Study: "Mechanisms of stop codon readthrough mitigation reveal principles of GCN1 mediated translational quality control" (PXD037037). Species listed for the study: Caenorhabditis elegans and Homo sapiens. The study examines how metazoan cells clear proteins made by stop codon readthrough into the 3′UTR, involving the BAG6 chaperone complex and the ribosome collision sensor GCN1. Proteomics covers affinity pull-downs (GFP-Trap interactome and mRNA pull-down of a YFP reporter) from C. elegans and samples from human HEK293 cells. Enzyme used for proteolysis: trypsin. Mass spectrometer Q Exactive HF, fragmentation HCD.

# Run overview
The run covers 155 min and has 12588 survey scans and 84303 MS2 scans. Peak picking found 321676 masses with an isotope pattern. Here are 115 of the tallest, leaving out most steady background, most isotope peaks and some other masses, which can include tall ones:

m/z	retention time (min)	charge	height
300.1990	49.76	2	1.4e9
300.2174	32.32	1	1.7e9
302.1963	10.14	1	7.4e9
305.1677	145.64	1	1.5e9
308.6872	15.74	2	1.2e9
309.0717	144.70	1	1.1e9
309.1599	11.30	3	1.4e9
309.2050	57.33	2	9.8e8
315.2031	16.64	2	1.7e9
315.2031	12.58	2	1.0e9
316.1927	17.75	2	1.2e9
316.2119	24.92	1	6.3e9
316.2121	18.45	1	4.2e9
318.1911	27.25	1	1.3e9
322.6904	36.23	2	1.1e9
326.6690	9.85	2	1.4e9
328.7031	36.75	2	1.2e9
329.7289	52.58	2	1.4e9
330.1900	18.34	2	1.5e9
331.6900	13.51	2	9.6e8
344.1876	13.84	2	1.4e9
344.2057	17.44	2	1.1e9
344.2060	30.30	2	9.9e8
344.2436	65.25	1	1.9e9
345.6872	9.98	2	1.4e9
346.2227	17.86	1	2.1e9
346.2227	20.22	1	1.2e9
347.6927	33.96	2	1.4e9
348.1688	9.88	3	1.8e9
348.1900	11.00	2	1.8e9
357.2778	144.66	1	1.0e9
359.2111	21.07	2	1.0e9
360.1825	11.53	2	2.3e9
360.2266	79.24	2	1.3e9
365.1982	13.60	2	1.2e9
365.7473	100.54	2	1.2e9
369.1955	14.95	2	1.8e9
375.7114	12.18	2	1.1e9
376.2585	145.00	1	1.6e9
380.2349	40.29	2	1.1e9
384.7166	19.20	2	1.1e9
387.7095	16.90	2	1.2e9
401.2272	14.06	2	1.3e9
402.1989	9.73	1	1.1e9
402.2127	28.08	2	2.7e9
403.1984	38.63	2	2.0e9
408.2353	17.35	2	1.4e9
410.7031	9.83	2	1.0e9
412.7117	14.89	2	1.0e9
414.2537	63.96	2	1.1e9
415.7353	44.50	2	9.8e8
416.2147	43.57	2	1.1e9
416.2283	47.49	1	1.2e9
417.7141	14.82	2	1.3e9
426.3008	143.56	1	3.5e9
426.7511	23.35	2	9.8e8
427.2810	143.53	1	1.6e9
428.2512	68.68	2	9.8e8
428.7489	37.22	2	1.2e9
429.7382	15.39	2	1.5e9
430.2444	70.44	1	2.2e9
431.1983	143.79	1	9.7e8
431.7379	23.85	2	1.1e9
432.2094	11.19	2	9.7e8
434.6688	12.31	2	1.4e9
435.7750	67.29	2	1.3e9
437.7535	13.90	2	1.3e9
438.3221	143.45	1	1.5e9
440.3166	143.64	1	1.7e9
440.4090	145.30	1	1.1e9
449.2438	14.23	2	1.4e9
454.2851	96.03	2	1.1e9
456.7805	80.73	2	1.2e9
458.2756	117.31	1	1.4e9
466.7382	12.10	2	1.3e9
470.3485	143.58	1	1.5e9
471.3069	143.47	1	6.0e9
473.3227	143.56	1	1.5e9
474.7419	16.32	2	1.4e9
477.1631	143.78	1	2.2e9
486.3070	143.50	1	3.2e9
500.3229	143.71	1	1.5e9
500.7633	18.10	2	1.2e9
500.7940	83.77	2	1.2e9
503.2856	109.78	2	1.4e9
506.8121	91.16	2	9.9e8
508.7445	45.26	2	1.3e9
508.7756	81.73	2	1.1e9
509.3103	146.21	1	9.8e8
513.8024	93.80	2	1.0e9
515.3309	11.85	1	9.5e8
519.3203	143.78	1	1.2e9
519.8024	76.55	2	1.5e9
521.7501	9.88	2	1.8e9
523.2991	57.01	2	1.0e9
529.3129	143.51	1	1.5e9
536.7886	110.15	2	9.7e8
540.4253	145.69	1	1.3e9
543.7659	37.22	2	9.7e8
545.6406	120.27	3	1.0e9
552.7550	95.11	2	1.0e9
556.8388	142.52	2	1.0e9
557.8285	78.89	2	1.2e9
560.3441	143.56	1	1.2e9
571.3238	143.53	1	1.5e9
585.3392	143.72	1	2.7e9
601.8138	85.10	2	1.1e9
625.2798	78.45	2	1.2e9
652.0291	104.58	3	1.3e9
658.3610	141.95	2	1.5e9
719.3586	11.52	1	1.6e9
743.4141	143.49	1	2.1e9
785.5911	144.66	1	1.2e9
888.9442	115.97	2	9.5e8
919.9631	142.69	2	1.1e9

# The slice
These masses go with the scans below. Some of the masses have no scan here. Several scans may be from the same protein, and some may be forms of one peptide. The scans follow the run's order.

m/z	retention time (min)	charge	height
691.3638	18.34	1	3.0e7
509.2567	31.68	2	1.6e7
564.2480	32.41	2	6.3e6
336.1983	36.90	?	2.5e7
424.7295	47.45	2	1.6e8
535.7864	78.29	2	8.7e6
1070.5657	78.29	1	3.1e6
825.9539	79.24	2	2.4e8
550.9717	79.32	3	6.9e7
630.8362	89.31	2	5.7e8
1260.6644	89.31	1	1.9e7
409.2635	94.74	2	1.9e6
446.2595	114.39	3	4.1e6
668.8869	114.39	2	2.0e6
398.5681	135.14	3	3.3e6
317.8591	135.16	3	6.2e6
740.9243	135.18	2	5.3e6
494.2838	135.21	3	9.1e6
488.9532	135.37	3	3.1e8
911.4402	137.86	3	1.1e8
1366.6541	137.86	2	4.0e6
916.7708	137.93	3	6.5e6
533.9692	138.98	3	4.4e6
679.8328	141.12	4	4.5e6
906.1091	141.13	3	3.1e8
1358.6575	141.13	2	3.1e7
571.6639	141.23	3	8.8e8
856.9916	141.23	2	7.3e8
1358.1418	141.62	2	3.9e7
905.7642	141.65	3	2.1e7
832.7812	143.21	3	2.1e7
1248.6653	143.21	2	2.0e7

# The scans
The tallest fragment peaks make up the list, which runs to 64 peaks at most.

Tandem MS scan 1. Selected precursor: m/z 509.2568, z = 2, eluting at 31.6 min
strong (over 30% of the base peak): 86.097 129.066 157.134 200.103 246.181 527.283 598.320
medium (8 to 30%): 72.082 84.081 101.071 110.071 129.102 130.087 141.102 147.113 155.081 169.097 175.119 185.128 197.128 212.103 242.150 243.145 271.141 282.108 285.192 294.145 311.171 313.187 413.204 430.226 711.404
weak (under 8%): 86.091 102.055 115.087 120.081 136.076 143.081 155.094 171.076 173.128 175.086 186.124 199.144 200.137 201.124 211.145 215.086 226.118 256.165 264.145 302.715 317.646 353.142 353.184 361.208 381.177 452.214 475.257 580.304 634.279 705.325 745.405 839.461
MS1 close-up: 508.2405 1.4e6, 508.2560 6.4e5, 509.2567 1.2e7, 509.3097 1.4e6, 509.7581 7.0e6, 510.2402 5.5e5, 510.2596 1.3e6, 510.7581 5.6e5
Annotation:
86.097	immonium L/I
200.103	b(3)
129.066	b(2)
246.181	y(2)
285.192	a(4)
147.113	y(1)
129.102	y(1)-H2O
130.087	y(1)-NH3
242.150	GAI internal
313.187	b(4)
72.082	immonium V
101.071	a(2)
84.081	immonium K-NH3
317.646	y(5)^2+
256.165	AIA internal
361.208	y(3)
705.325	y(6)
Best hit: AGAIAP[+15.9949]C[+57.0215]DVK
Confidence: fairly high, 90%
Competing matches: none
Protein: Large ribosomal subunit protein uL10 (rplp-0, Q93572)

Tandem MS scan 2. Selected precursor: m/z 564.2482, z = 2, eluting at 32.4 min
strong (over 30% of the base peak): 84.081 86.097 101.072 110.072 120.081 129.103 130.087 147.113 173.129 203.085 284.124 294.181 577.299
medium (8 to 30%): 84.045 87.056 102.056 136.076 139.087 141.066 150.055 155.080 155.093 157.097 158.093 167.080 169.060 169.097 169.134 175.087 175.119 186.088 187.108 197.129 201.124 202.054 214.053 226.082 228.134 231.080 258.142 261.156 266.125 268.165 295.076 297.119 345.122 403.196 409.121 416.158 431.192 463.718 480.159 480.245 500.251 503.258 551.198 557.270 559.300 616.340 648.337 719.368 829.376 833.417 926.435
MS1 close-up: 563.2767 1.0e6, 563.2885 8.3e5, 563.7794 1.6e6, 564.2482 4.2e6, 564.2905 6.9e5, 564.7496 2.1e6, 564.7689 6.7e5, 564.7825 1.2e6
Annotation:
577.299	y(5)
129.103	y(1)-H2O
147.113	y(1)
294.181	y(2)
84.081	immonium K-NH3
130.087	y(1)-NH3
284.124	PGE internal
120.081	immonium F
648.337	y(6)
84.045	immonium E-H2O
295.076	b(2)
231.080	b(2)-CH4SO
833.417	y(8)
431.192	PGEF internal
480.159	b(4)
102.056	immonium E
345.122	b(3)-CH4SO
719.368	y(7)
480.245	y(4)
87.056	immonium N
416.158	b(4)-CH4SO
409.121	b(3)
551.198	b(5)
Best hit: M[+15.9949]M[+15.9949]NAAPGEFK
Confidence: high, 99%
Competing matches: none
Protein: Mitochondrial dicarboxylate carrier (slc-25a10, G5EE96)

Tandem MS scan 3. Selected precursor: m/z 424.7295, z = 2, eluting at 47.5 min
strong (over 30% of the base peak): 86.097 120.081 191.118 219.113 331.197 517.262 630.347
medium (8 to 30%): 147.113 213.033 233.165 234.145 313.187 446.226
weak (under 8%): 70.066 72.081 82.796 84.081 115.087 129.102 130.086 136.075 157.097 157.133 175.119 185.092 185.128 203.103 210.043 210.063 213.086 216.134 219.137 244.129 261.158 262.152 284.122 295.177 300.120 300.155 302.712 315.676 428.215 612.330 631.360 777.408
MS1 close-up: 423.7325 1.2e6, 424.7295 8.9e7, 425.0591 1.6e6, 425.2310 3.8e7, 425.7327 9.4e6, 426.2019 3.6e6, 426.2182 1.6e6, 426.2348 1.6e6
Annotation:
331.197	y(3)
191.118	a(2)
120.081	immonium F
86.097	immonium L/I
630.347	y(6)
219.113	b(2)
517.262	y(5)
234.145	y(2)
233.165	FI-CO internal
147.113	y(1)
446.226	y(4)
313.187	y(3)-H2O
185.092	PS internal
129.102	y(1)-H2O
70.066	immonium P
300.155	IAD internal
130.086	y(1)-NH3
185.128	IA internal
216.134	y(2)-H2O
261.158	FI internal
157.133	IA-CO internal
157.097	PS-CO internal
84.081	immonium K-NH3
428.215	y(4)-H2O
777.408	y(7)
300.120	DPS internal
315.676	y(6)^2+
612.330	y(6)-H2O
284.122	ADP internal
213.086	DP internal
Best hit: AFIADPSK
Confidence: high, 99%
Competing matches: none
Protein: Large ribosomal subunit protein uL10 (rplp-0, Q93572)

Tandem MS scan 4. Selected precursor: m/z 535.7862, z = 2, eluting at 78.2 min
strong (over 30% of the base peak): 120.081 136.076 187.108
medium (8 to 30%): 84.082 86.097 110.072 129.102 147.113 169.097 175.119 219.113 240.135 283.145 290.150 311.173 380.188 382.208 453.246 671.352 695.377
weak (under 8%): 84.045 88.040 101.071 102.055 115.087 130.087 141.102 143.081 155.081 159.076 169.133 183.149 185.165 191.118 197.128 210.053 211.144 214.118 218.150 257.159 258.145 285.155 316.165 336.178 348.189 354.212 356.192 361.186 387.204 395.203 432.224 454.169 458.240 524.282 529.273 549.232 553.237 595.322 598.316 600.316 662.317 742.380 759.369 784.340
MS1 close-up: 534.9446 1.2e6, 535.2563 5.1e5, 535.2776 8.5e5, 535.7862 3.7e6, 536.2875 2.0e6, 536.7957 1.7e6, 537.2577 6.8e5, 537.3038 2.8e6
Annotation:
187.108	y(2)
120.081	immonium F
382.208	PAAAA internal
240.135	y(3)-H2O
311.173	y(4)-H2O
219.113	b(2)
453.246	PAAAAA internal
671.352	b(8)
290.150	b(3)
169.097	y(2)-H2O
285.155	AAAA internal
600.316	b(7)
361.186	b(4)
214.118	AAA internal
432.224	b(5)
258.145	y(3)
191.118	a(2)
529.273	b(6)
742.380	b(9)
Best hit: FAAAAPAAAAAPA
Confidence: high, 99%
Competing matches: none
Protein: Large ribosomal subunit protein uL10 (rplp-0, Q93572)

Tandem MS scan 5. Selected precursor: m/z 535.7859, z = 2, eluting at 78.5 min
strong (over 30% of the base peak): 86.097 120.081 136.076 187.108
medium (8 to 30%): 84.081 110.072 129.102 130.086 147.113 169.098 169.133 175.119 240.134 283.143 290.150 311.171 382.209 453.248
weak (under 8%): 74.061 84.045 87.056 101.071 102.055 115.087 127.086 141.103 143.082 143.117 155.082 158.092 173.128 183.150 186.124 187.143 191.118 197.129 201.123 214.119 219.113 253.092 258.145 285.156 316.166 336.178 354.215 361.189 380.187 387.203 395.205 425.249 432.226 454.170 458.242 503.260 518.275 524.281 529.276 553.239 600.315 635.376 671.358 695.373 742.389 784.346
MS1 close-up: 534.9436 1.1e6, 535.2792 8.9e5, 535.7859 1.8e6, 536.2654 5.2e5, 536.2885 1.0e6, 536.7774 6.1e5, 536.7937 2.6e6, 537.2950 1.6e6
Same precursor as scan 4 and at about the same time. The peaks in common include that scan's b(4), b(5), b(6), b(7), b(8), b(9), y(2) and y(3).
Annotation:
187.108	y(2)
120.081	immonium F
382.209	PAAAA internal
311.171	y(4)-H2O
240.134	y(3)-H2O
169.098	y(2)-H2O
290.150	b(3)
453.248	PAAAAA internal
219.113	b(2)
191.118	a(2)
361.189	b(4)
671.358	b(8)
285.156	AAAA internal
432.226	b(5)
214.119	AAA internal
600.315	b(7)
258.145	y(3)
742.389	b(9)
529.276	b(6)
Best hit: FAAAAPAAAAAPA
Confidence: high, 99%
Competing matches: none
Protein: Large ribosomal subunit protein uL10 (rplp-0, Q93572)

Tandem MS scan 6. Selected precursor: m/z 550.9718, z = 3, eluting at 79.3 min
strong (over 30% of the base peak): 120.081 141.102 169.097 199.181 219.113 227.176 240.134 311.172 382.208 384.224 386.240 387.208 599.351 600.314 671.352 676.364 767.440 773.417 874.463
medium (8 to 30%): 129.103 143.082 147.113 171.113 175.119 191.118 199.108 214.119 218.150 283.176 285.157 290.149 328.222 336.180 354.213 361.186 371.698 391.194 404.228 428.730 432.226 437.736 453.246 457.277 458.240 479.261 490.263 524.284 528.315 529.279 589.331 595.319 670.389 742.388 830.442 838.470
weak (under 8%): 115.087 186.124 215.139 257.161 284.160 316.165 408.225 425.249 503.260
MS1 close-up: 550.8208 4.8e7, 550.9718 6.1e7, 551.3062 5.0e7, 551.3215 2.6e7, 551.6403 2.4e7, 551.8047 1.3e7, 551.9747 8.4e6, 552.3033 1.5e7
Compared with scan 4, the neutral mass is about 580.34 Da heavier. Shared peaks include that scan's b(2), b(3), b(4), b(5), b(6), b(7), b(8) and b(9). Shifted by that mass: that scan's y(2) to 767.440 (y(9) here), y(3) to 838.470 (y(10) here).
Annotation:
386.240	y(4)
240.134	AAP internal
767.440	y(9)
311.172	AAAP internal
382.208	PAAAA internal
671.352	b(8)
120.081	immonium F
219.113	b(2)
384.224	y(9)^2+
600.314	b(7)
599.351	y(7)
191.118	a(2)
670.389	y(8)
453.246	PAAAAA internal
457.277	y(5)
742.388	b(9)
214.119	AAA internal
432.226	b(5)
528.315	y(6)
218.150	y(2)
290.149	b(3)
361.186	b(4)
285.157	AAAA internal
147.113	y(1)
529.279	b(6)
479.261	PAAAAP internal
129.103	y(1)-H2O
404.228	a(5)
838.470	y(10)
Best hit: FAAAAPAAAAAPAAAAPAAK
Confidence: high, 99%
Competing matches: none
Protein: Large ribosomal subunit protein uL10 (rplp-0, Q93572)
Probable co-eluting peptide: LITPSVVSER [z=2] - y(1) 175.119, b(2) 227.176, b(3) 328.222, y(3) 391.194, y(4) 490.263, y(5) 589.331, y(6) 676.364, y(7) 773.417, y(8) 874.463

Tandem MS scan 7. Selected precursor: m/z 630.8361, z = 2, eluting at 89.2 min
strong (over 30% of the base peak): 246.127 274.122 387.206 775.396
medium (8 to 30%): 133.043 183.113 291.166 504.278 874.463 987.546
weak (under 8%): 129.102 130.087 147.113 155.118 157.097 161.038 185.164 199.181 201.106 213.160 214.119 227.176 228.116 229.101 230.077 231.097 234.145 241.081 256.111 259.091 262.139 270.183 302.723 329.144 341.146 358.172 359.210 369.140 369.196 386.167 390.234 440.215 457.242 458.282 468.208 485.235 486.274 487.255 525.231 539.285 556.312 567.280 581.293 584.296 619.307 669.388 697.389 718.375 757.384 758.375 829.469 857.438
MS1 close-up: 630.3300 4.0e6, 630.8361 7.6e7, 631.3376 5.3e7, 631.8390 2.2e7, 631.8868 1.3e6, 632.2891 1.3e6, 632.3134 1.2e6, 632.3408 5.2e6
Annotation:
246.127	a(2)
274.122	b(2)
387.206	b(3)
775.396	y(8)
874.463	y(9)
987.546	y(10)
291.166	y(3)
133.043	a(1)
504.278	y(5)
390.234	y(4)
619.307	y(6)
386.167	GVDN internal
185.164	LV-CO internal
718.375	y(7)
359.210	a(3)
234.145	y(2)
129.102	y(1)-H2O
329.144	VDN internal
147.113	y(1)
230.077	DN internal
227.176	LL internal
213.160	LV internal
757.384	b(7)
199.181	LL-CO internal
486.274	b(4)
214.119	NV internal
487.255	y(5)-NH3
157.097	VG internal
369.196	b(3)-H2O
857.438	y(9)-NH3
130.087	y(1)-NH3
758.375	y(8)-NH3
256.111	b(2)-H2O
458.282	a(4)
358.172	NVGS internal
270.183	LVG internal
Best hit: C[+57.0215]LLVGVDNVGSK
Confidence: high, 99%
Competing matches: none
Protein: Large ribosomal subunit protein uL10 (rplp-0, Q93572)

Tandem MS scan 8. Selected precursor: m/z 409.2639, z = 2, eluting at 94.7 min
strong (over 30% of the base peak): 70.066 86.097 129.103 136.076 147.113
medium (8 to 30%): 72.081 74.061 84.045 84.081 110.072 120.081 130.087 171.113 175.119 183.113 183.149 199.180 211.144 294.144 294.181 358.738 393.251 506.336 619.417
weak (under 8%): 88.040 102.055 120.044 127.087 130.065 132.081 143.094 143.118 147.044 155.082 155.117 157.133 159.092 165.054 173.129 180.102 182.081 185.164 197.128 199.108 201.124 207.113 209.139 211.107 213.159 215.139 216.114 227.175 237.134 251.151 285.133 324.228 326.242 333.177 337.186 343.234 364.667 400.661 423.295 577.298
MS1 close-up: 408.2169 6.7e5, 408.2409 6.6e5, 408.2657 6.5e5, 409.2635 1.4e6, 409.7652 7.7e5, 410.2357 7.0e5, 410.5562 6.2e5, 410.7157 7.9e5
Annotation:
86.097	immonium L/I
70.066	immonium P
129.103	y(1)-H2O
147.113	y(1)
183.149	PI-CO internal
120.081	immonium F
72.081	immonium V
294.181	y(2)
211.144	PI internal
84.081	immonium K-NH3
130.087	y(1)-NH3
358.738	y(6)^2+
171.113	a(2)
74.061	a(1)
506.336	y(4)
393.251	y(3)
619.417	y(5)
199.180	II-CO internal
227.175	II internal
324.228	PII internal
199.108	b(2)
213.159	IV internal
423.295	PIIV internal
185.164	IV-CO internal
326.242	IIV internal
Best hit: TPIIVFK
Confidence: high, 99%
Competing matches: none
Protein: U6 snRNA-specific terminal uridylyltransferase (usip-1, Q23652)

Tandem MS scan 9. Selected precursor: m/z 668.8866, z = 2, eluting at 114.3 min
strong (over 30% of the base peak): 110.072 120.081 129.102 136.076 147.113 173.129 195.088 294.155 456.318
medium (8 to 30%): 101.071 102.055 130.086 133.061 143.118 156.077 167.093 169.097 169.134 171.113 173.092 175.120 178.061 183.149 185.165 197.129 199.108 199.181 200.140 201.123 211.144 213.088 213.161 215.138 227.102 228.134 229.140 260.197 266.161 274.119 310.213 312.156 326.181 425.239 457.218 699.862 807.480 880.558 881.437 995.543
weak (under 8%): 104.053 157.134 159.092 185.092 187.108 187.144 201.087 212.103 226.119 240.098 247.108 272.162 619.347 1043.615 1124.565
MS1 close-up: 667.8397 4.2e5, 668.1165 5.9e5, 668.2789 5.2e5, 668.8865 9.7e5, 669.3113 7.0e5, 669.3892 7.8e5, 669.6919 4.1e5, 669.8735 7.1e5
Annotation:
195.088	b(2)
294.155	b(3)
110.072	immonium H
136.076	immonium Y
147.113	y(1)
456.318	y(4)
129.102	y(1)-H2O
260.197	y(2)
130.086	y(1)-NH3
312.156	PDV internal
167.093	a(2)
880.558	y(8)
457.218	b(4)
266.161	a(3)
425.239	PDVL internal
310.213	VLP internal
1043.615	y(9)
Best hit: GHVYPDVLPVLK
Confidence: high, 99%
Competing matches: none
Protein: Enolase-phosphatase E1 (F58H1.3, Q21012)

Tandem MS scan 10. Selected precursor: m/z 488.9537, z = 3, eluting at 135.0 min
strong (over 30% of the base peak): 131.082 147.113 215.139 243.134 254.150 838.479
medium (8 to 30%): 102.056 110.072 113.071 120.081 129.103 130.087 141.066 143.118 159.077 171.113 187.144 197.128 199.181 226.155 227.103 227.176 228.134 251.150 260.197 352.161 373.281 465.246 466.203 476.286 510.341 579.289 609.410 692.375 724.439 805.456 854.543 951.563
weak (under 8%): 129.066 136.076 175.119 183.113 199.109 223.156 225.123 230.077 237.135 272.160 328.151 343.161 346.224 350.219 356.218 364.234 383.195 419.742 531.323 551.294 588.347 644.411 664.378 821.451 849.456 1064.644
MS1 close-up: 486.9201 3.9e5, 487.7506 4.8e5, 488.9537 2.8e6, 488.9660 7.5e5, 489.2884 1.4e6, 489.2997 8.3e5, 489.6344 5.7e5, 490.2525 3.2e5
Annotation:
215.139	TI internal
243.134	IE internal
131.082	a(2)
147.113	y(1)
838.479	y(7)
254.150	b(3)-H2O
159.077	b(2)
199.181	IL-CO internal
951.563	y(8)
197.128	TI-H2O internal
110.072	immonium H
510.341	y(4)
129.103	y(1)-H2O
130.087	y(1)-NH3
260.197	y(2)
187.144	y(3)^2+
724.439	y(6)
251.150	HL internal
609.410	y(5)
466.203	NDVH internal
373.281	y(3)
476.286	y(8)^2+
141.066	b(2)-H2O
227.176	IL internal
228.134	LN internal
465.246	DVHL internal
102.056	immonium E
352.161	DVH internal
350.219	VHL internal
383.195	b(4)-H2O
821.451	y(7)-NH3
343.161	LND internal
364.234	HLI internal
419.742	y(7)^2+
225.123	IE-H2O internal
356.218	IEI internal
237.135	VH internal
223.156	HL-CO internal
588.347	y(10)-H2O^2+
230.077	ND internal
272.160	b(3)
1064.644	y(9)
Best hit: GTIEILNDVHLIK
Confidence: high, 99%
Competing matches: none
Protein: Large ribosomal subunit protein uL10 (rplp-0, Q93572)

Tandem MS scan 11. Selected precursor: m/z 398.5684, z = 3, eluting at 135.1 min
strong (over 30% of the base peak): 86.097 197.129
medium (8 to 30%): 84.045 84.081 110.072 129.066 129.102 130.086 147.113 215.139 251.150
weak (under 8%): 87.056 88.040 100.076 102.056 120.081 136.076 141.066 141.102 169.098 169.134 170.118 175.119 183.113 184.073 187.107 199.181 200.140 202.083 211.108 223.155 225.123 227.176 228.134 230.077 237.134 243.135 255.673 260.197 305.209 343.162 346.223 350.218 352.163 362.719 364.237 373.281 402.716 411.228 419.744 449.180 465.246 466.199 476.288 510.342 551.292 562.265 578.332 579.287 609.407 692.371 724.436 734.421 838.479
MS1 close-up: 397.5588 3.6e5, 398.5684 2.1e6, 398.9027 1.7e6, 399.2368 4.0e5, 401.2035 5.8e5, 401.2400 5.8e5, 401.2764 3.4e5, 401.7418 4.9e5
Against scan 10, the neutral mass is about 271.16 Da lighter. The peaks in common include scan 10's y(2), y(3), y(4), y(5), y(6), y(7), y(7)^2+ and y(8)^2+.
Annotation:
86.097	immonium L/I
147.113	y(1)
215.139	a(2)
129.102	y(1)-H2O
110.072	immonium H
130.086	y(1)-NH3
84.081	immonium K-NH3
84.045	immonium E-H2O
251.150	HL internal
510.342	y(4)
838.479	y(7)
352.163	DVH internal
102.056	a(1)
88.040	immonium D
230.077	ND internal
465.246	DVHL internal
260.197	y(2)
609.407	y(5)
87.056	immonium N
228.134	LN internal
373.281	y(3)
724.436	y(6)
199.181	IL-CO internal
411.228	y(7)-NH3^2+
350.218	VHL internal
237.134	VH internal
255.673	y(4)^2+
419.744	y(7)^2+
223.155	HL-CO internal
343.162	LND internal
362.719	y(6)^2+
225.123	b(2)-H2O
305.209	y(5)^2+
364.237	HLI internal
202.083	ND-CO internal
476.288	y(8)^2+
227.176	IL internal
200.140	LN-CO internal
243.135	b(2)
Best hit: EILNDVHLIK
Confidence: high, 99%
Competing matches: none
Protein: Large ribosomal subunit protein uL10 (rplp-0, Q93572)

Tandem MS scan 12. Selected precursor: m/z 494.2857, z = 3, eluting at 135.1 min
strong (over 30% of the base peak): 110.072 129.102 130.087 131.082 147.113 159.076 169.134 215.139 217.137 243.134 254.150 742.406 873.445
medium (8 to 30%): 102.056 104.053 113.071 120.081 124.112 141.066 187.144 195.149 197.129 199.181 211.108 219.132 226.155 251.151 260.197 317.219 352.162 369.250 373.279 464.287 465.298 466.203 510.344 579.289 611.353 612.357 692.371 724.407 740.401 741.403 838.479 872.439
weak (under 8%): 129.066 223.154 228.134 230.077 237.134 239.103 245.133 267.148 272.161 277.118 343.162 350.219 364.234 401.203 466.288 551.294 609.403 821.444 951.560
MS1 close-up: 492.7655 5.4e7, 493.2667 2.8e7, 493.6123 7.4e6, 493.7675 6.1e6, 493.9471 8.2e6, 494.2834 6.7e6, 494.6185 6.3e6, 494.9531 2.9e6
Annotation: nothing assigned
Best hit: unknown

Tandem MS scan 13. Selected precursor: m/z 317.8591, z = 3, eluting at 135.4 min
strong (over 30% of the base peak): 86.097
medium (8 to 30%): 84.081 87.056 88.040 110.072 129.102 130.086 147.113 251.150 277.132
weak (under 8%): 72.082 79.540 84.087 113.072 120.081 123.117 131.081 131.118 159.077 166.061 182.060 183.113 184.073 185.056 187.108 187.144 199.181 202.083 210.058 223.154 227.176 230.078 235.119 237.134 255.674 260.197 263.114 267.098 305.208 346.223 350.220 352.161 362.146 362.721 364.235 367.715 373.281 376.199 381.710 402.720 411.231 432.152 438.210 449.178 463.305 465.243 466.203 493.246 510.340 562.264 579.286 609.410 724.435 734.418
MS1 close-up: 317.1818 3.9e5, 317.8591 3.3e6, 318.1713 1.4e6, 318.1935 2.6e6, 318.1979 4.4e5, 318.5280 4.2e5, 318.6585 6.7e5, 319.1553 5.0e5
Against scan 11, this peptide measures about 242.13 Da lighter. The two peak together, so the shorter may have broken off the longer in the ion source. Recurring here: scan 11's y(2), y(3), y(4), y(4)^2+, y(5), y(5)^2+, y(6) and y(6)^2+.
Annotation:
86.097	immonium L/I
147.113	y(1)
129.102	y(1)-H2O
130.086	y(1)-NH3
84.081	immonium K-NH3
110.072	immonium H
88.040	immonium D
87.056	immonium N
251.150	HL internal
255.674	y(4)^2+
260.197	y(2)
352.161	DVH internal
72.082	immonium V
510.340	y(4)
350.220	VHL internal
373.281	y(3)
230.078	ND internal
237.134	VH internal
223.154	HL-CO internal
305.208	y(5)^2+
202.083	ND-CO internal
465.243	DVHL internal
609.410	y(5)
562.264	b(5)-NH3
466.203	NDVH internal
199.181	LI-CO internal
364.235	HLI internal
411.231	y(7)-NH3^2+
362.721	y(6)^2+
724.435	y(6)
579.286	b(5)
227.176	LI internal
187.144	y(3)^2+
463.305	VHLI internal
Best hit: LNDVHLIK
Confidence: high, 99%
Competing matches: none
Protein: Large ribosomal subunit protein uL10 (rplp-0, Q93572)

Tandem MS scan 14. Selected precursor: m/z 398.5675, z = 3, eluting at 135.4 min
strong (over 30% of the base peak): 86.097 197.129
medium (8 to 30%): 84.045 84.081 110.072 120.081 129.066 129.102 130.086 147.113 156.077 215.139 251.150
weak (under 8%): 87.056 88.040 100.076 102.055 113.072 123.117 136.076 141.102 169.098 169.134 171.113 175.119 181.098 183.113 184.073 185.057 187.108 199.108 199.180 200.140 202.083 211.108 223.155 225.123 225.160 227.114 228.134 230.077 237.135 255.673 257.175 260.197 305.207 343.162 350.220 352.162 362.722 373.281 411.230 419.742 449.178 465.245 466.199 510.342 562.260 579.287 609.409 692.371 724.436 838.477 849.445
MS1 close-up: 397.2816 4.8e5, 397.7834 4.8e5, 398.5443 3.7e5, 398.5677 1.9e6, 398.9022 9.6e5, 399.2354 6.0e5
Same precursor as scan 11 and at about the same time. Recurring here: scan 11's y(4), y(4)^2+, y(5), y(5)^2+, y(6), y(6)^2+, y(7) and y(7)^2+.
Annotation:
86.097	immonium L/I
147.113	y(1)
110.072	immonium H
215.139	a(2)
129.102	y(1)-H2O
130.086	y(1)-NH3
84.081	immonium K-NH3
251.150	HL internal
84.045	immonium E-H2O
510.342	y(4)
102.055	a(1)
724.436	y(6)
88.040	immonium D
419.742	y(7)^2+
352.162	DVH internal
609.409	y(5)
228.134	LN internal
87.056	immonium N
373.281	y(3)
230.077	ND internal
350.220	VHL internal
305.207	y(5)^2+
838.477	y(7)
465.245	DVHL internal
260.197	y(2)
237.135	VH internal
255.673	y(4)^2+
223.155	HL-CO internal
411.230	y(7)-NH3^2+
225.123	b(2)-H2O
362.722	y(6)^2+
343.162	LND internal
202.083	ND-CO internal
200.140	LN-CO internal
Best hit: EILNDVHLIK
Confidence: high, 99%
Competing matches: none
Protein: Large ribosomal subunit protein uL10 (rplp-0, Q93572)

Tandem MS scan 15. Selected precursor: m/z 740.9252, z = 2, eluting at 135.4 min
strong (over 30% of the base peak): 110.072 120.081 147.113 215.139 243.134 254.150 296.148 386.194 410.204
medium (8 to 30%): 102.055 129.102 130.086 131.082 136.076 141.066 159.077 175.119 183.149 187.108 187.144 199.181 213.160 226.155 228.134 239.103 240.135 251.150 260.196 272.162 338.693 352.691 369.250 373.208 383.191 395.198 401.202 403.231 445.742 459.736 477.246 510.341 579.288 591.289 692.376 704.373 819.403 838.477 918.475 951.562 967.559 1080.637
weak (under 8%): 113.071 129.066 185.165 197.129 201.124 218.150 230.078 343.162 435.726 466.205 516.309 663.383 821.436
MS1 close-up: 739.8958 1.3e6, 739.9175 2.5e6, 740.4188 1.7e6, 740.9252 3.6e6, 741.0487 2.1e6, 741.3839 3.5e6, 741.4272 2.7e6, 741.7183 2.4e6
Annotation: nothing assigned
Best hit: not identified

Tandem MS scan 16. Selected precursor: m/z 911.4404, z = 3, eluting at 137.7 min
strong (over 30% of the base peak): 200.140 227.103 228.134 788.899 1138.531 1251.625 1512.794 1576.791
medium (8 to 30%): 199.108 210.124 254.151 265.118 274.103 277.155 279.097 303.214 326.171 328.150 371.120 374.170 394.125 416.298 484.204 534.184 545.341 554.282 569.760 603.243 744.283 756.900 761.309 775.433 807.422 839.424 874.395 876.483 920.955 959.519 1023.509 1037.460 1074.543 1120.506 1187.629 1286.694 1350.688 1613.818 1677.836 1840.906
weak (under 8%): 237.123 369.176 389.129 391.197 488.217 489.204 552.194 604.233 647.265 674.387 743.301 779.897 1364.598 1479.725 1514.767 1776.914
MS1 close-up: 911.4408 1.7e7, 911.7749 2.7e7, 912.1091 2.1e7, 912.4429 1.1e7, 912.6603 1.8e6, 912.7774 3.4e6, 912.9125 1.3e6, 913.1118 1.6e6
Annotation:
200.140	a(2)
788.899	y(13)^2+
1576.791	y(13)
1512.794	y(13)-CH4SO
227.103	PE internal
1138.531	y(9)
228.134	b(2)
1251.625	y(10)
326.171	PEV internal
1074.543	y(9)-CH4SO
839.424	y(14)^2+
1023.509	y(8)
394.125	YDD internal
1677.836	y(14)
756.900	y(13)-CH4SO^2+
279.097	YD internal
1187.629	y(10)-CH4SO
876.483	y(7)
959.519	y(8)-CH4SO
775.433	y(6)
874.395	b(8)-H2O
545.341	y(4)
199.108	TP internal
1037.460	b(9)-H2O
416.298	y(3)
210.124	b(2)-H2O
603.243	b(5)-H2O
761.309	b(7)-H2O
554.282	PEVLD internal
1350.688	y(11)
920.955	y(15)^2+
1286.694	y(11)-CH4SO
274.103	DGT internal
807.422	y(14)-CH4SO^2+
1840.906	y(15)
374.170	b(3)-NH3
265.118	YT internal
303.214	y(2)
328.150	TPE internal
277.155	LY internal
674.387	y(5)
488.217	b(4)-H2O
779.897	y(13)-H2O^2+
1364.598	b(12)-H2O
489.204	b(4)-NH3
1776.914	y(15)-CH4SO
237.123	YT-CO internal
389.129	DDGT internal
1479.725	y(12)
391.197	b(3)
Best hit: QVYDDGTLYTPEVLDM[+15.9949]TTEELRK
Confidence: high, 99%
Competing matches: none
Protein: Large ribosomal subunit protein uL10 (rplp-0, Q93572)

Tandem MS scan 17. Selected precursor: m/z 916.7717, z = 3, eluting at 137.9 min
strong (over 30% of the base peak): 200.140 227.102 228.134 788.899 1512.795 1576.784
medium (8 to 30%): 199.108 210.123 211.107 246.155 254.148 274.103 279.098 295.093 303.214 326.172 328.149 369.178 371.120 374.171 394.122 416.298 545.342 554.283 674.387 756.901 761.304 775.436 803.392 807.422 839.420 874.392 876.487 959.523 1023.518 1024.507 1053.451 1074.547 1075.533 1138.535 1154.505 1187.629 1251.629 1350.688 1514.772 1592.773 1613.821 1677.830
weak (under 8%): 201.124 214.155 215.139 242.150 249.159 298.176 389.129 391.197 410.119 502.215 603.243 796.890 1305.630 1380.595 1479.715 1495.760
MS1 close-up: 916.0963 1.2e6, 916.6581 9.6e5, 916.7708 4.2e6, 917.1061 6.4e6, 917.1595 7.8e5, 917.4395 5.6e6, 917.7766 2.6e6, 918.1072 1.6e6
Annotation: nothing assigned
Best hit: none found

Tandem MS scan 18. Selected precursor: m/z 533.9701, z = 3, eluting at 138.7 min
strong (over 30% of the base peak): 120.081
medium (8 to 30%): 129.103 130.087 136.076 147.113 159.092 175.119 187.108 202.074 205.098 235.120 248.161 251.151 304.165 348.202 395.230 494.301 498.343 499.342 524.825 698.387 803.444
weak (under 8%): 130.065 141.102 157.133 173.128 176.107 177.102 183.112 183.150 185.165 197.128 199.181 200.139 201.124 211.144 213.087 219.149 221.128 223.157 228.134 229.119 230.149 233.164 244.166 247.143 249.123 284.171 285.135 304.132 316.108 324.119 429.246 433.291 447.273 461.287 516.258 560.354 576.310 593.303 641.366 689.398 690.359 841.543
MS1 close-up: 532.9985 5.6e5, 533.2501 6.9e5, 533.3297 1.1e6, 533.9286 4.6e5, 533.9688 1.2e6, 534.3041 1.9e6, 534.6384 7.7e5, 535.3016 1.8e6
Annotation:
120.081	immonium F
147.113	y(1)
698.387	y(6)
248.161	y(2)
395.230	y(3)
129.103	y(1)-H2O
130.087	y(1)-NH3
348.202	b(3)
205.098	GF internal
251.151	HI internal
803.444	b(7)
235.120	PH internal
304.165	VGF internal
494.301	y(4)
223.157	HI-CO internal
221.128	FT-CO internal
461.287	b(4)
201.124	VE-CO internal
219.149	FV-CO internal
177.102	GF-CO internal
641.366	y(5)
690.359	PHIVEN internal
249.123	FT internal
183.150	a(2)
247.143	FV internal
230.149	y(2)-H2O
689.398	b(6)
229.119	VE internal
211.144	b(2)
560.354	b(5)
447.273	PHIV internal
576.310	PHIVE internal
433.291	a(4)
Best hit: LPHIVENVGFVFTK
Confidence: high, 99%
Competing matches: none
Protein: Large ribosomal subunit protein uL10 (rplp-0, Q93572)

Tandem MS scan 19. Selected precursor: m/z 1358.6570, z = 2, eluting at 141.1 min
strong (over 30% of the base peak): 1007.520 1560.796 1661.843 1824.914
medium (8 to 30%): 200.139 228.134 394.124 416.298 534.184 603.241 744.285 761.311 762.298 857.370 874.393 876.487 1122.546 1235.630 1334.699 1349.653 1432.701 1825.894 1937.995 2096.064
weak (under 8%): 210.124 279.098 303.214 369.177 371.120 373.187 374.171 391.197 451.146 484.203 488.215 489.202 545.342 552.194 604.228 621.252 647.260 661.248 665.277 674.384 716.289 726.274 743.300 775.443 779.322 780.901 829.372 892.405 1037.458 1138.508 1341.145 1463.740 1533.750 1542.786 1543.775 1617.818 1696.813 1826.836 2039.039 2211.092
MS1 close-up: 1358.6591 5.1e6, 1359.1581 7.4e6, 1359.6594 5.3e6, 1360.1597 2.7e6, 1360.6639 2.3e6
Relative to scan 16, the neutral mass is about 16.00 Da lighter. Shared peaks include that scan's b(2), b(3), y(2), y(3), y(4), y(5) and y(7). Shifted by that mass: scan 16's y(8) to 1007.520, y(9) to 1122.546, y(10) to 1235.630, y(11) to 1334.699, y(12) to 1463.740.
Annotation:
1560.796	y(13)
1661.843	y(14)
1824.914	y(15)
1007.520	y(8)
200.139	a(2)
1235.630	y(10)
228.134	b(2)
1937.995	y(16)
1122.546	y(9)
603.241	b(5)-H2O
394.124	YDD internal
762.298	b(7)-NH3
416.298	y(3)
761.311	b(7)-H2O
2096.064	y(18)
1334.699	y(11)
874.393	b(8)-H2O
1349.653	parent-H2O^2+
876.487	y(7)
545.342	y(4)
604.228	b(5)-NH3
279.098	YD internal
488.215	b(4)-H2O
489.202	b(4)-NH3
779.322	b(7)
391.197	b(3)
374.171	b(3)-NH3
780.901	y(13)^2+
661.248	b(6)-NH3
210.124	b(2)-H2O
1543.775	y(13)-NH3
621.252	b(5)
1463.740	y(12)
1542.786	y(13)-H2O
892.405	b(8)
303.214	y(2)
1037.458	b(9)-H2O
451.146	YDDG internal
2211.092	y(19)
2039.039	y(17)
674.384	y(5)
373.187	b(3)-H2O
1138.508	b(10)-H2O
Best hit: QVYDDGTLYTPEVLDMTTEELRK
Confidence: high, 99%
Competing matches: none
Protein: Large ribosomal subunit protein uL10 (rplp-0, Q93572)

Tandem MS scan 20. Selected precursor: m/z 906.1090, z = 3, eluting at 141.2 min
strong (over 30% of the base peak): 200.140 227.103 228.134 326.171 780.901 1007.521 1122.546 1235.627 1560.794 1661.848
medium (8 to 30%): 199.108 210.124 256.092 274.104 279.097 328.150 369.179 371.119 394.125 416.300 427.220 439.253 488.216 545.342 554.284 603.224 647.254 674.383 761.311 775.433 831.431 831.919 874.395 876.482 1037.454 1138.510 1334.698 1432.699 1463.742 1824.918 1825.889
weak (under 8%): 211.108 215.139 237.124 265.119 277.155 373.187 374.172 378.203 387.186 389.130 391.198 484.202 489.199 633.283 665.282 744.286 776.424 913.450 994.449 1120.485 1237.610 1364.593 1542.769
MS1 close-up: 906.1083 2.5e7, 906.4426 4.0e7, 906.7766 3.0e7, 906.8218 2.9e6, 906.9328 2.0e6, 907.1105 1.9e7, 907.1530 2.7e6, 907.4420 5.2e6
The same neutral mass as scan 19, in a different charge state and at about the same time. Recurring here: that scan's y(9), y(10), y(11), y(12), y(13), y(13)^2+, y(14) and y(15).
Annotation:
1560.794	y(13)
200.140	a(2)
1122.546	y(9)
227.103	PE internal
1235.627	y(10)
780.901	y(13)^2+
1007.521	y(8)
326.171	PEV internal
228.134	b(2)
1661.848	y(14)
876.482	y(7)
775.433	y(6)
1334.698	y(11)
279.097	YD internal
199.108	TP internal
831.431	y(14)^2+
554.284	PEVLD internal
416.300	y(3)
874.395	b(8)-H2O
1824.918	y(15)
1138.510	b(10)-H2O
210.124	b(2)-H2O
1463.742	y(12)
545.342	y(4)
328.150	TPE internal
394.125	YDD internal
1037.454	b(9)-H2O
761.311	b(7)-H2O
488.216	b(4)-H2O
274.104	DGT internal
427.220	TPEV internal
256.092	DGT-H2O internal
674.383	y(5)
439.253	PEVL internal
215.139	TL internal
237.124	YT-CO internal
391.198	b(3)
265.119	YT internal
277.155	LY internal
389.130	DDGT internal
374.172	b(3)-NH3
373.187	b(3)-H2O
387.186	DGTL internal
211.108	b(2)-NH3
378.203	TLY internal
1364.593	b(12)-H2O
1542.769	y(13)-H2O
489.199	b(4)-NH3
Best hit: QVYDDGTLYTPEVLDMTTEELRK
Confidence: high, 99%
Competing matches: none
Protein: Large ribosomal subunit protein uL10 (rplp-0, Q93572)

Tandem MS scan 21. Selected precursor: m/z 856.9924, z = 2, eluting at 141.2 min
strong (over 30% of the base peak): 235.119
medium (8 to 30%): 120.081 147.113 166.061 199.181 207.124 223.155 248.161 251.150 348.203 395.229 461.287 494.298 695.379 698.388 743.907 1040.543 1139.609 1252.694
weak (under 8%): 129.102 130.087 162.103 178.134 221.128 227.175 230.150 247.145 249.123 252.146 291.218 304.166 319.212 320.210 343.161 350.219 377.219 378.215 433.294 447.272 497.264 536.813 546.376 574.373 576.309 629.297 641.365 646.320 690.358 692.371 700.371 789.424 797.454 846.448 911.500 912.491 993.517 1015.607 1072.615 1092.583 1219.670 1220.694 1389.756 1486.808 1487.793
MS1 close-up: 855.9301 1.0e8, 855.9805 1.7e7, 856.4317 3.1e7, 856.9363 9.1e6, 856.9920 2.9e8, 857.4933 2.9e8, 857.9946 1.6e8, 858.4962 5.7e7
Relative to scan 18, this peptide measures about 113.08 Da heavier. The peaks in common include that scan's y(1), y(2), y(3), y(4), y(5) and y(6). Moved by the same mass: that scan's b(3) to 461.287 (b(4) here), b(4) to 574.373 (b(5) here).
Annotation:
235.119	PH internal
1139.609	y(10)
120.081	immonium F
348.203	LPH internal
395.229	y(3)
248.161	y(2)
207.124	PH-CO internal
1252.694	y(11)
743.907	y(13)^2+
199.181	a(2)
147.113	y(1)
695.379	y(12)^2+
698.388	y(6)
494.298	y(4)
223.155	HI-CO internal
1040.543	y(9)
251.150	HI internal
461.287	b(4)
129.102	y(1)-H2O
227.175	b(2)
911.500	y(8)
447.272	PHIV internal
130.087	y(1)-NH3
574.373	b(5)
230.150	y(2)-H2O
1072.615	b(10)
1389.756	y(12)
690.358	PHIVEN internal
433.294	a(4)
797.454	y(7)
249.123	FT internal
546.376	a(5)
304.166	VGF internal
221.128	FT-CO internal
641.365	y(5)
1486.808	y(13)
343.161	VEN internal
247.145	FV internal
377.219	y(3)-H2O
350.219	HIV internal
536.813	b(10)^2+
Best hit: LLPHIVENVGFVFTK
Confidence: high, 99%
Competing matches: none
Protein: Large ribosomal subunit protein uL10 (rplp-0, Q93572)

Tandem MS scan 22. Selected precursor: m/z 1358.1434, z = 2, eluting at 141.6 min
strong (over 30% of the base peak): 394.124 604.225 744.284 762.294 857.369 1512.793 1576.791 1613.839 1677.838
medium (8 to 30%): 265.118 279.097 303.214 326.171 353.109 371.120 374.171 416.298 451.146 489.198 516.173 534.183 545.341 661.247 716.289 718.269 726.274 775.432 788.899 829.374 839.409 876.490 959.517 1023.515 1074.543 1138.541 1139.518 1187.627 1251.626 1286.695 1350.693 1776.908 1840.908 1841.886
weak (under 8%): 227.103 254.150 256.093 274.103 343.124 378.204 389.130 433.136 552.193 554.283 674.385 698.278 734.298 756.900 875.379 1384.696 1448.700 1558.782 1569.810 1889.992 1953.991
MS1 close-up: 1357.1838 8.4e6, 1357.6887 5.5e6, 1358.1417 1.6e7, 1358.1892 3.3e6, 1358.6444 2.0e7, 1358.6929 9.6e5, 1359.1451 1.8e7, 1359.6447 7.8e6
Against scan 16, this peptide measures about 17.03 Da lighter. Recurring here: scan 16's y(8), y(9), y(10), y(11), y(13), y(13)^2+, y(14) and y(15). Shifted by that mass: that scan's b(3) to 374.171.
Annotation:
744.284	b(7)-H2O
1576.791	y(13)
1512.793	y(13)-CH4SO
857.369	b(8)-H2O
762.294	b(7)
1677.838	y(14)
1613.839	y(14)-CH4SO
604.225	b(5)
394.124	YDD internal
1776.908	y(15)-CH4SO
489.198	b(4)
661.247	b(6)
1840.908	y(15)
788.899	y(13)^2+
959.517	y(8)-CH4SO
1023.515	y(8)
1251.626	y(10)
279.097	YD internal
374.171	b(3)
451.146	YDDG internal
416.298	y(3)
1187.627	y(10)-CH4SO
1138.541	y(9)
1074.543	y(9)-CH4SO
545.341	y(4)
1350.693	y(11)
775.432	y(6)
326.171	PEV internal
303.214	y(2)
1286.695	y(11)-CH4SO
265.118	YT internal
1889.992	y(16)-CH4SO
227.103	PE internal
389.130	DDGT internal
756.900	y(13)-CH4SO^2+
875.379	b(8)
734.298	a(7)
674.385	y(5)
1953.991	y(16)
256.093	DGT-H2O internal
1558.782	y(13)-H2O
554.283	PEVLD internal
274.103	DGT internal
378.204	TLY internal
Best hit: [-17.0265]-QVYDDGTLYTPEVLDM[+15.9949]TTEELRK
Confidence: high, 99%
Competing matches: none
Protein: Large ribosomal subunit protein uL10 (rplp-0, Q93572)

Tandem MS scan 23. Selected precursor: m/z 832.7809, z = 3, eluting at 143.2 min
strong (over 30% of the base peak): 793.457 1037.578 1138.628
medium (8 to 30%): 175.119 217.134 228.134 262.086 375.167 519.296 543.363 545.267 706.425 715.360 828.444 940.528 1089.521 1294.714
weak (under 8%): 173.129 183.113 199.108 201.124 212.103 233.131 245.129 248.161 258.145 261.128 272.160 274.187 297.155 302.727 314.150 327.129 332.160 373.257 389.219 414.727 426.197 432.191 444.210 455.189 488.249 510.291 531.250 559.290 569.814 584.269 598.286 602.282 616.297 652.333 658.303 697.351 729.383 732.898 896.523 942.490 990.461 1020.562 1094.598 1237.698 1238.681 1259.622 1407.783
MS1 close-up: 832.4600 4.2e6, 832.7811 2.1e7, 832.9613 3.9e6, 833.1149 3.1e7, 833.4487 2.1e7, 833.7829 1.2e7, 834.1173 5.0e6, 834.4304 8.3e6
Annotation:
1037.578	y(9)
1138.628	y(10)
793.457	y(7)
1294.714	y(12)
940.528	y(8)
217.134	PF-CO internal
543.363	y(5)
706.425	y(6)
519.296	y(9)^2+
262.086	NM[+15.9949] internal
228.134	b(3)
175.119	y(1)
715.360	b(8)
375.167	LNM[+15.9949] internal
1089.521	b(11)
828.444	b(9)
245.129	PF internal
942.490	b(10)
1237.698	y(11)
602.282	b(7)
569.814	y(10)^2+
1407.783	y(13)
297.155	b(4)-H2O
373.257	y(3)
455.189	FSYG internal
173.129	VT-CO internal
332.160	PFS internal
432.191	NM[+15.9949]LG internal
584.269	b(7)-H2O
444.210	b(5)
201.124	VT internal
1259.622	b(13)
274.187	y(2)
697.351	b(8)-H2O
258.145	GVT internal
199.108	TP internal
314.150	PFS-H2O internal
426.197	b(5)-H2O
510.291	y(9)-H2O^2+
531.250	b(6)
1020.562	y(9)-NH3
272.160	SAL internal
183.113	VT-H2O internal
261.128	M[+15.9949]L internal
233.131	M[+15.9949]L-CO internal
Best hit: VGASESALLNM[+15.9949]LGVTPFSYGLVVR
Confidence: high, 99%
Competing matches: none
Protein: Large ribosomal subunit protein uL10 (rplp-0, Q93572)

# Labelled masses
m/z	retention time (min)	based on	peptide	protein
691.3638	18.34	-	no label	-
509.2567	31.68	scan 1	AGAIAP[+15.9949]C[+57.0215]DVK	rplp-0
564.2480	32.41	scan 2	M[+15.9949]M[+15.9949]NAAPGEFK	slc-25a10
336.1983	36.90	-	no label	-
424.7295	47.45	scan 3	AFIADPSK	rplp-0
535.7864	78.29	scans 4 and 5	FAAAAPAAAAAPA	rplp-0
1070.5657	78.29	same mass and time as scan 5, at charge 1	FAAAAPAAAAAPA	rplp-0
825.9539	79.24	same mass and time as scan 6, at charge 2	FAAAAPAAAAAPAAAAPAAK	rplp-0
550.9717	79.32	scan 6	FAAAAPAAAAAPAAAAPAAK	rplp-0
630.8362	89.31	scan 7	C[+57.0215]LLVGVDNVGSK	rplp-0
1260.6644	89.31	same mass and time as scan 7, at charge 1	C[+57.0215]LLVGVDNVGSK	rplp-0
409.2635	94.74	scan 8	TPIIVFK	usip-1
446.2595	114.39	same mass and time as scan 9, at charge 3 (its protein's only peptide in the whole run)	GHVYPDVLPVLK	F58H1.3 (rests on one peptide)
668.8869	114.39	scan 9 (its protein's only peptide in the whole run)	GHVYPDVLPVLK	F58H1.3 (rests on one peptide)
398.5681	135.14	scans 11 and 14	EILNDVHLIK	rplp-0
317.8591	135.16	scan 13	LNDVHLIK	rplp-0
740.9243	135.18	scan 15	no label	-
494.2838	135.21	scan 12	no label	-
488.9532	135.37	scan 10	GTIEILNDVHLIK	rplp-0
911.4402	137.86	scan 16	QVYDDGTLYTPEVLDM[+15.9949]TTEELRK	rplp-0
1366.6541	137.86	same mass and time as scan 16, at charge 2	QVYDDGTLYTPEVLDM[+15.9949]TTEELRK	rplp-0
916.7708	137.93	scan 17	no label	-
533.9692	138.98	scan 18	LPHIVENVGFVFTK	rplp-0
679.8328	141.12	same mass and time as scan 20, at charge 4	QVYDDGTLYTPEVLDMTTEELRK	rplp-0
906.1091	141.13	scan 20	QVYDDGTLYTPEVLDMTTEELRK	rplp-0
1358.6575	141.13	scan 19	QVYDDGTLYTPEVLDMTTEELRK	rplp-0
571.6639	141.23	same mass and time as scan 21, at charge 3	LLPHIVENVGFVFTK	rplp-0
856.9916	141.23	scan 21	LLPHIVENVGFVFTK	rplp-0
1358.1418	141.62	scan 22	[-17.0265]-QVYDDGTLYTPEVLDM[+15.9949]TTEELRK	rplp-0
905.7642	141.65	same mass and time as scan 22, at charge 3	[-17.0265]-QVYDDGTLYTPEVLDM[+15.9949]TTEELRK	rplp-0
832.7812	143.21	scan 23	VGASESALLNM[+15.9949]LGVTPFSYGLVVR	rplp-0
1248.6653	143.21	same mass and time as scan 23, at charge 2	VGASESALLNM[+15.9949]LGVTPFSYGLVVR	rplp-0

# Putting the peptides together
- Scans 1, 3, 4, 5, 6, 7, 10, 11, 13, 14, 16, 18, 19, 20, 21, 22 and 23: 12 peptides of Large ribosomal subunit protein uL10 (rplp-0, Q93572). These scans cover residues 27-38, 78-92, 113-122, 150-162, 167-213 and 267-294 of its 312 residues.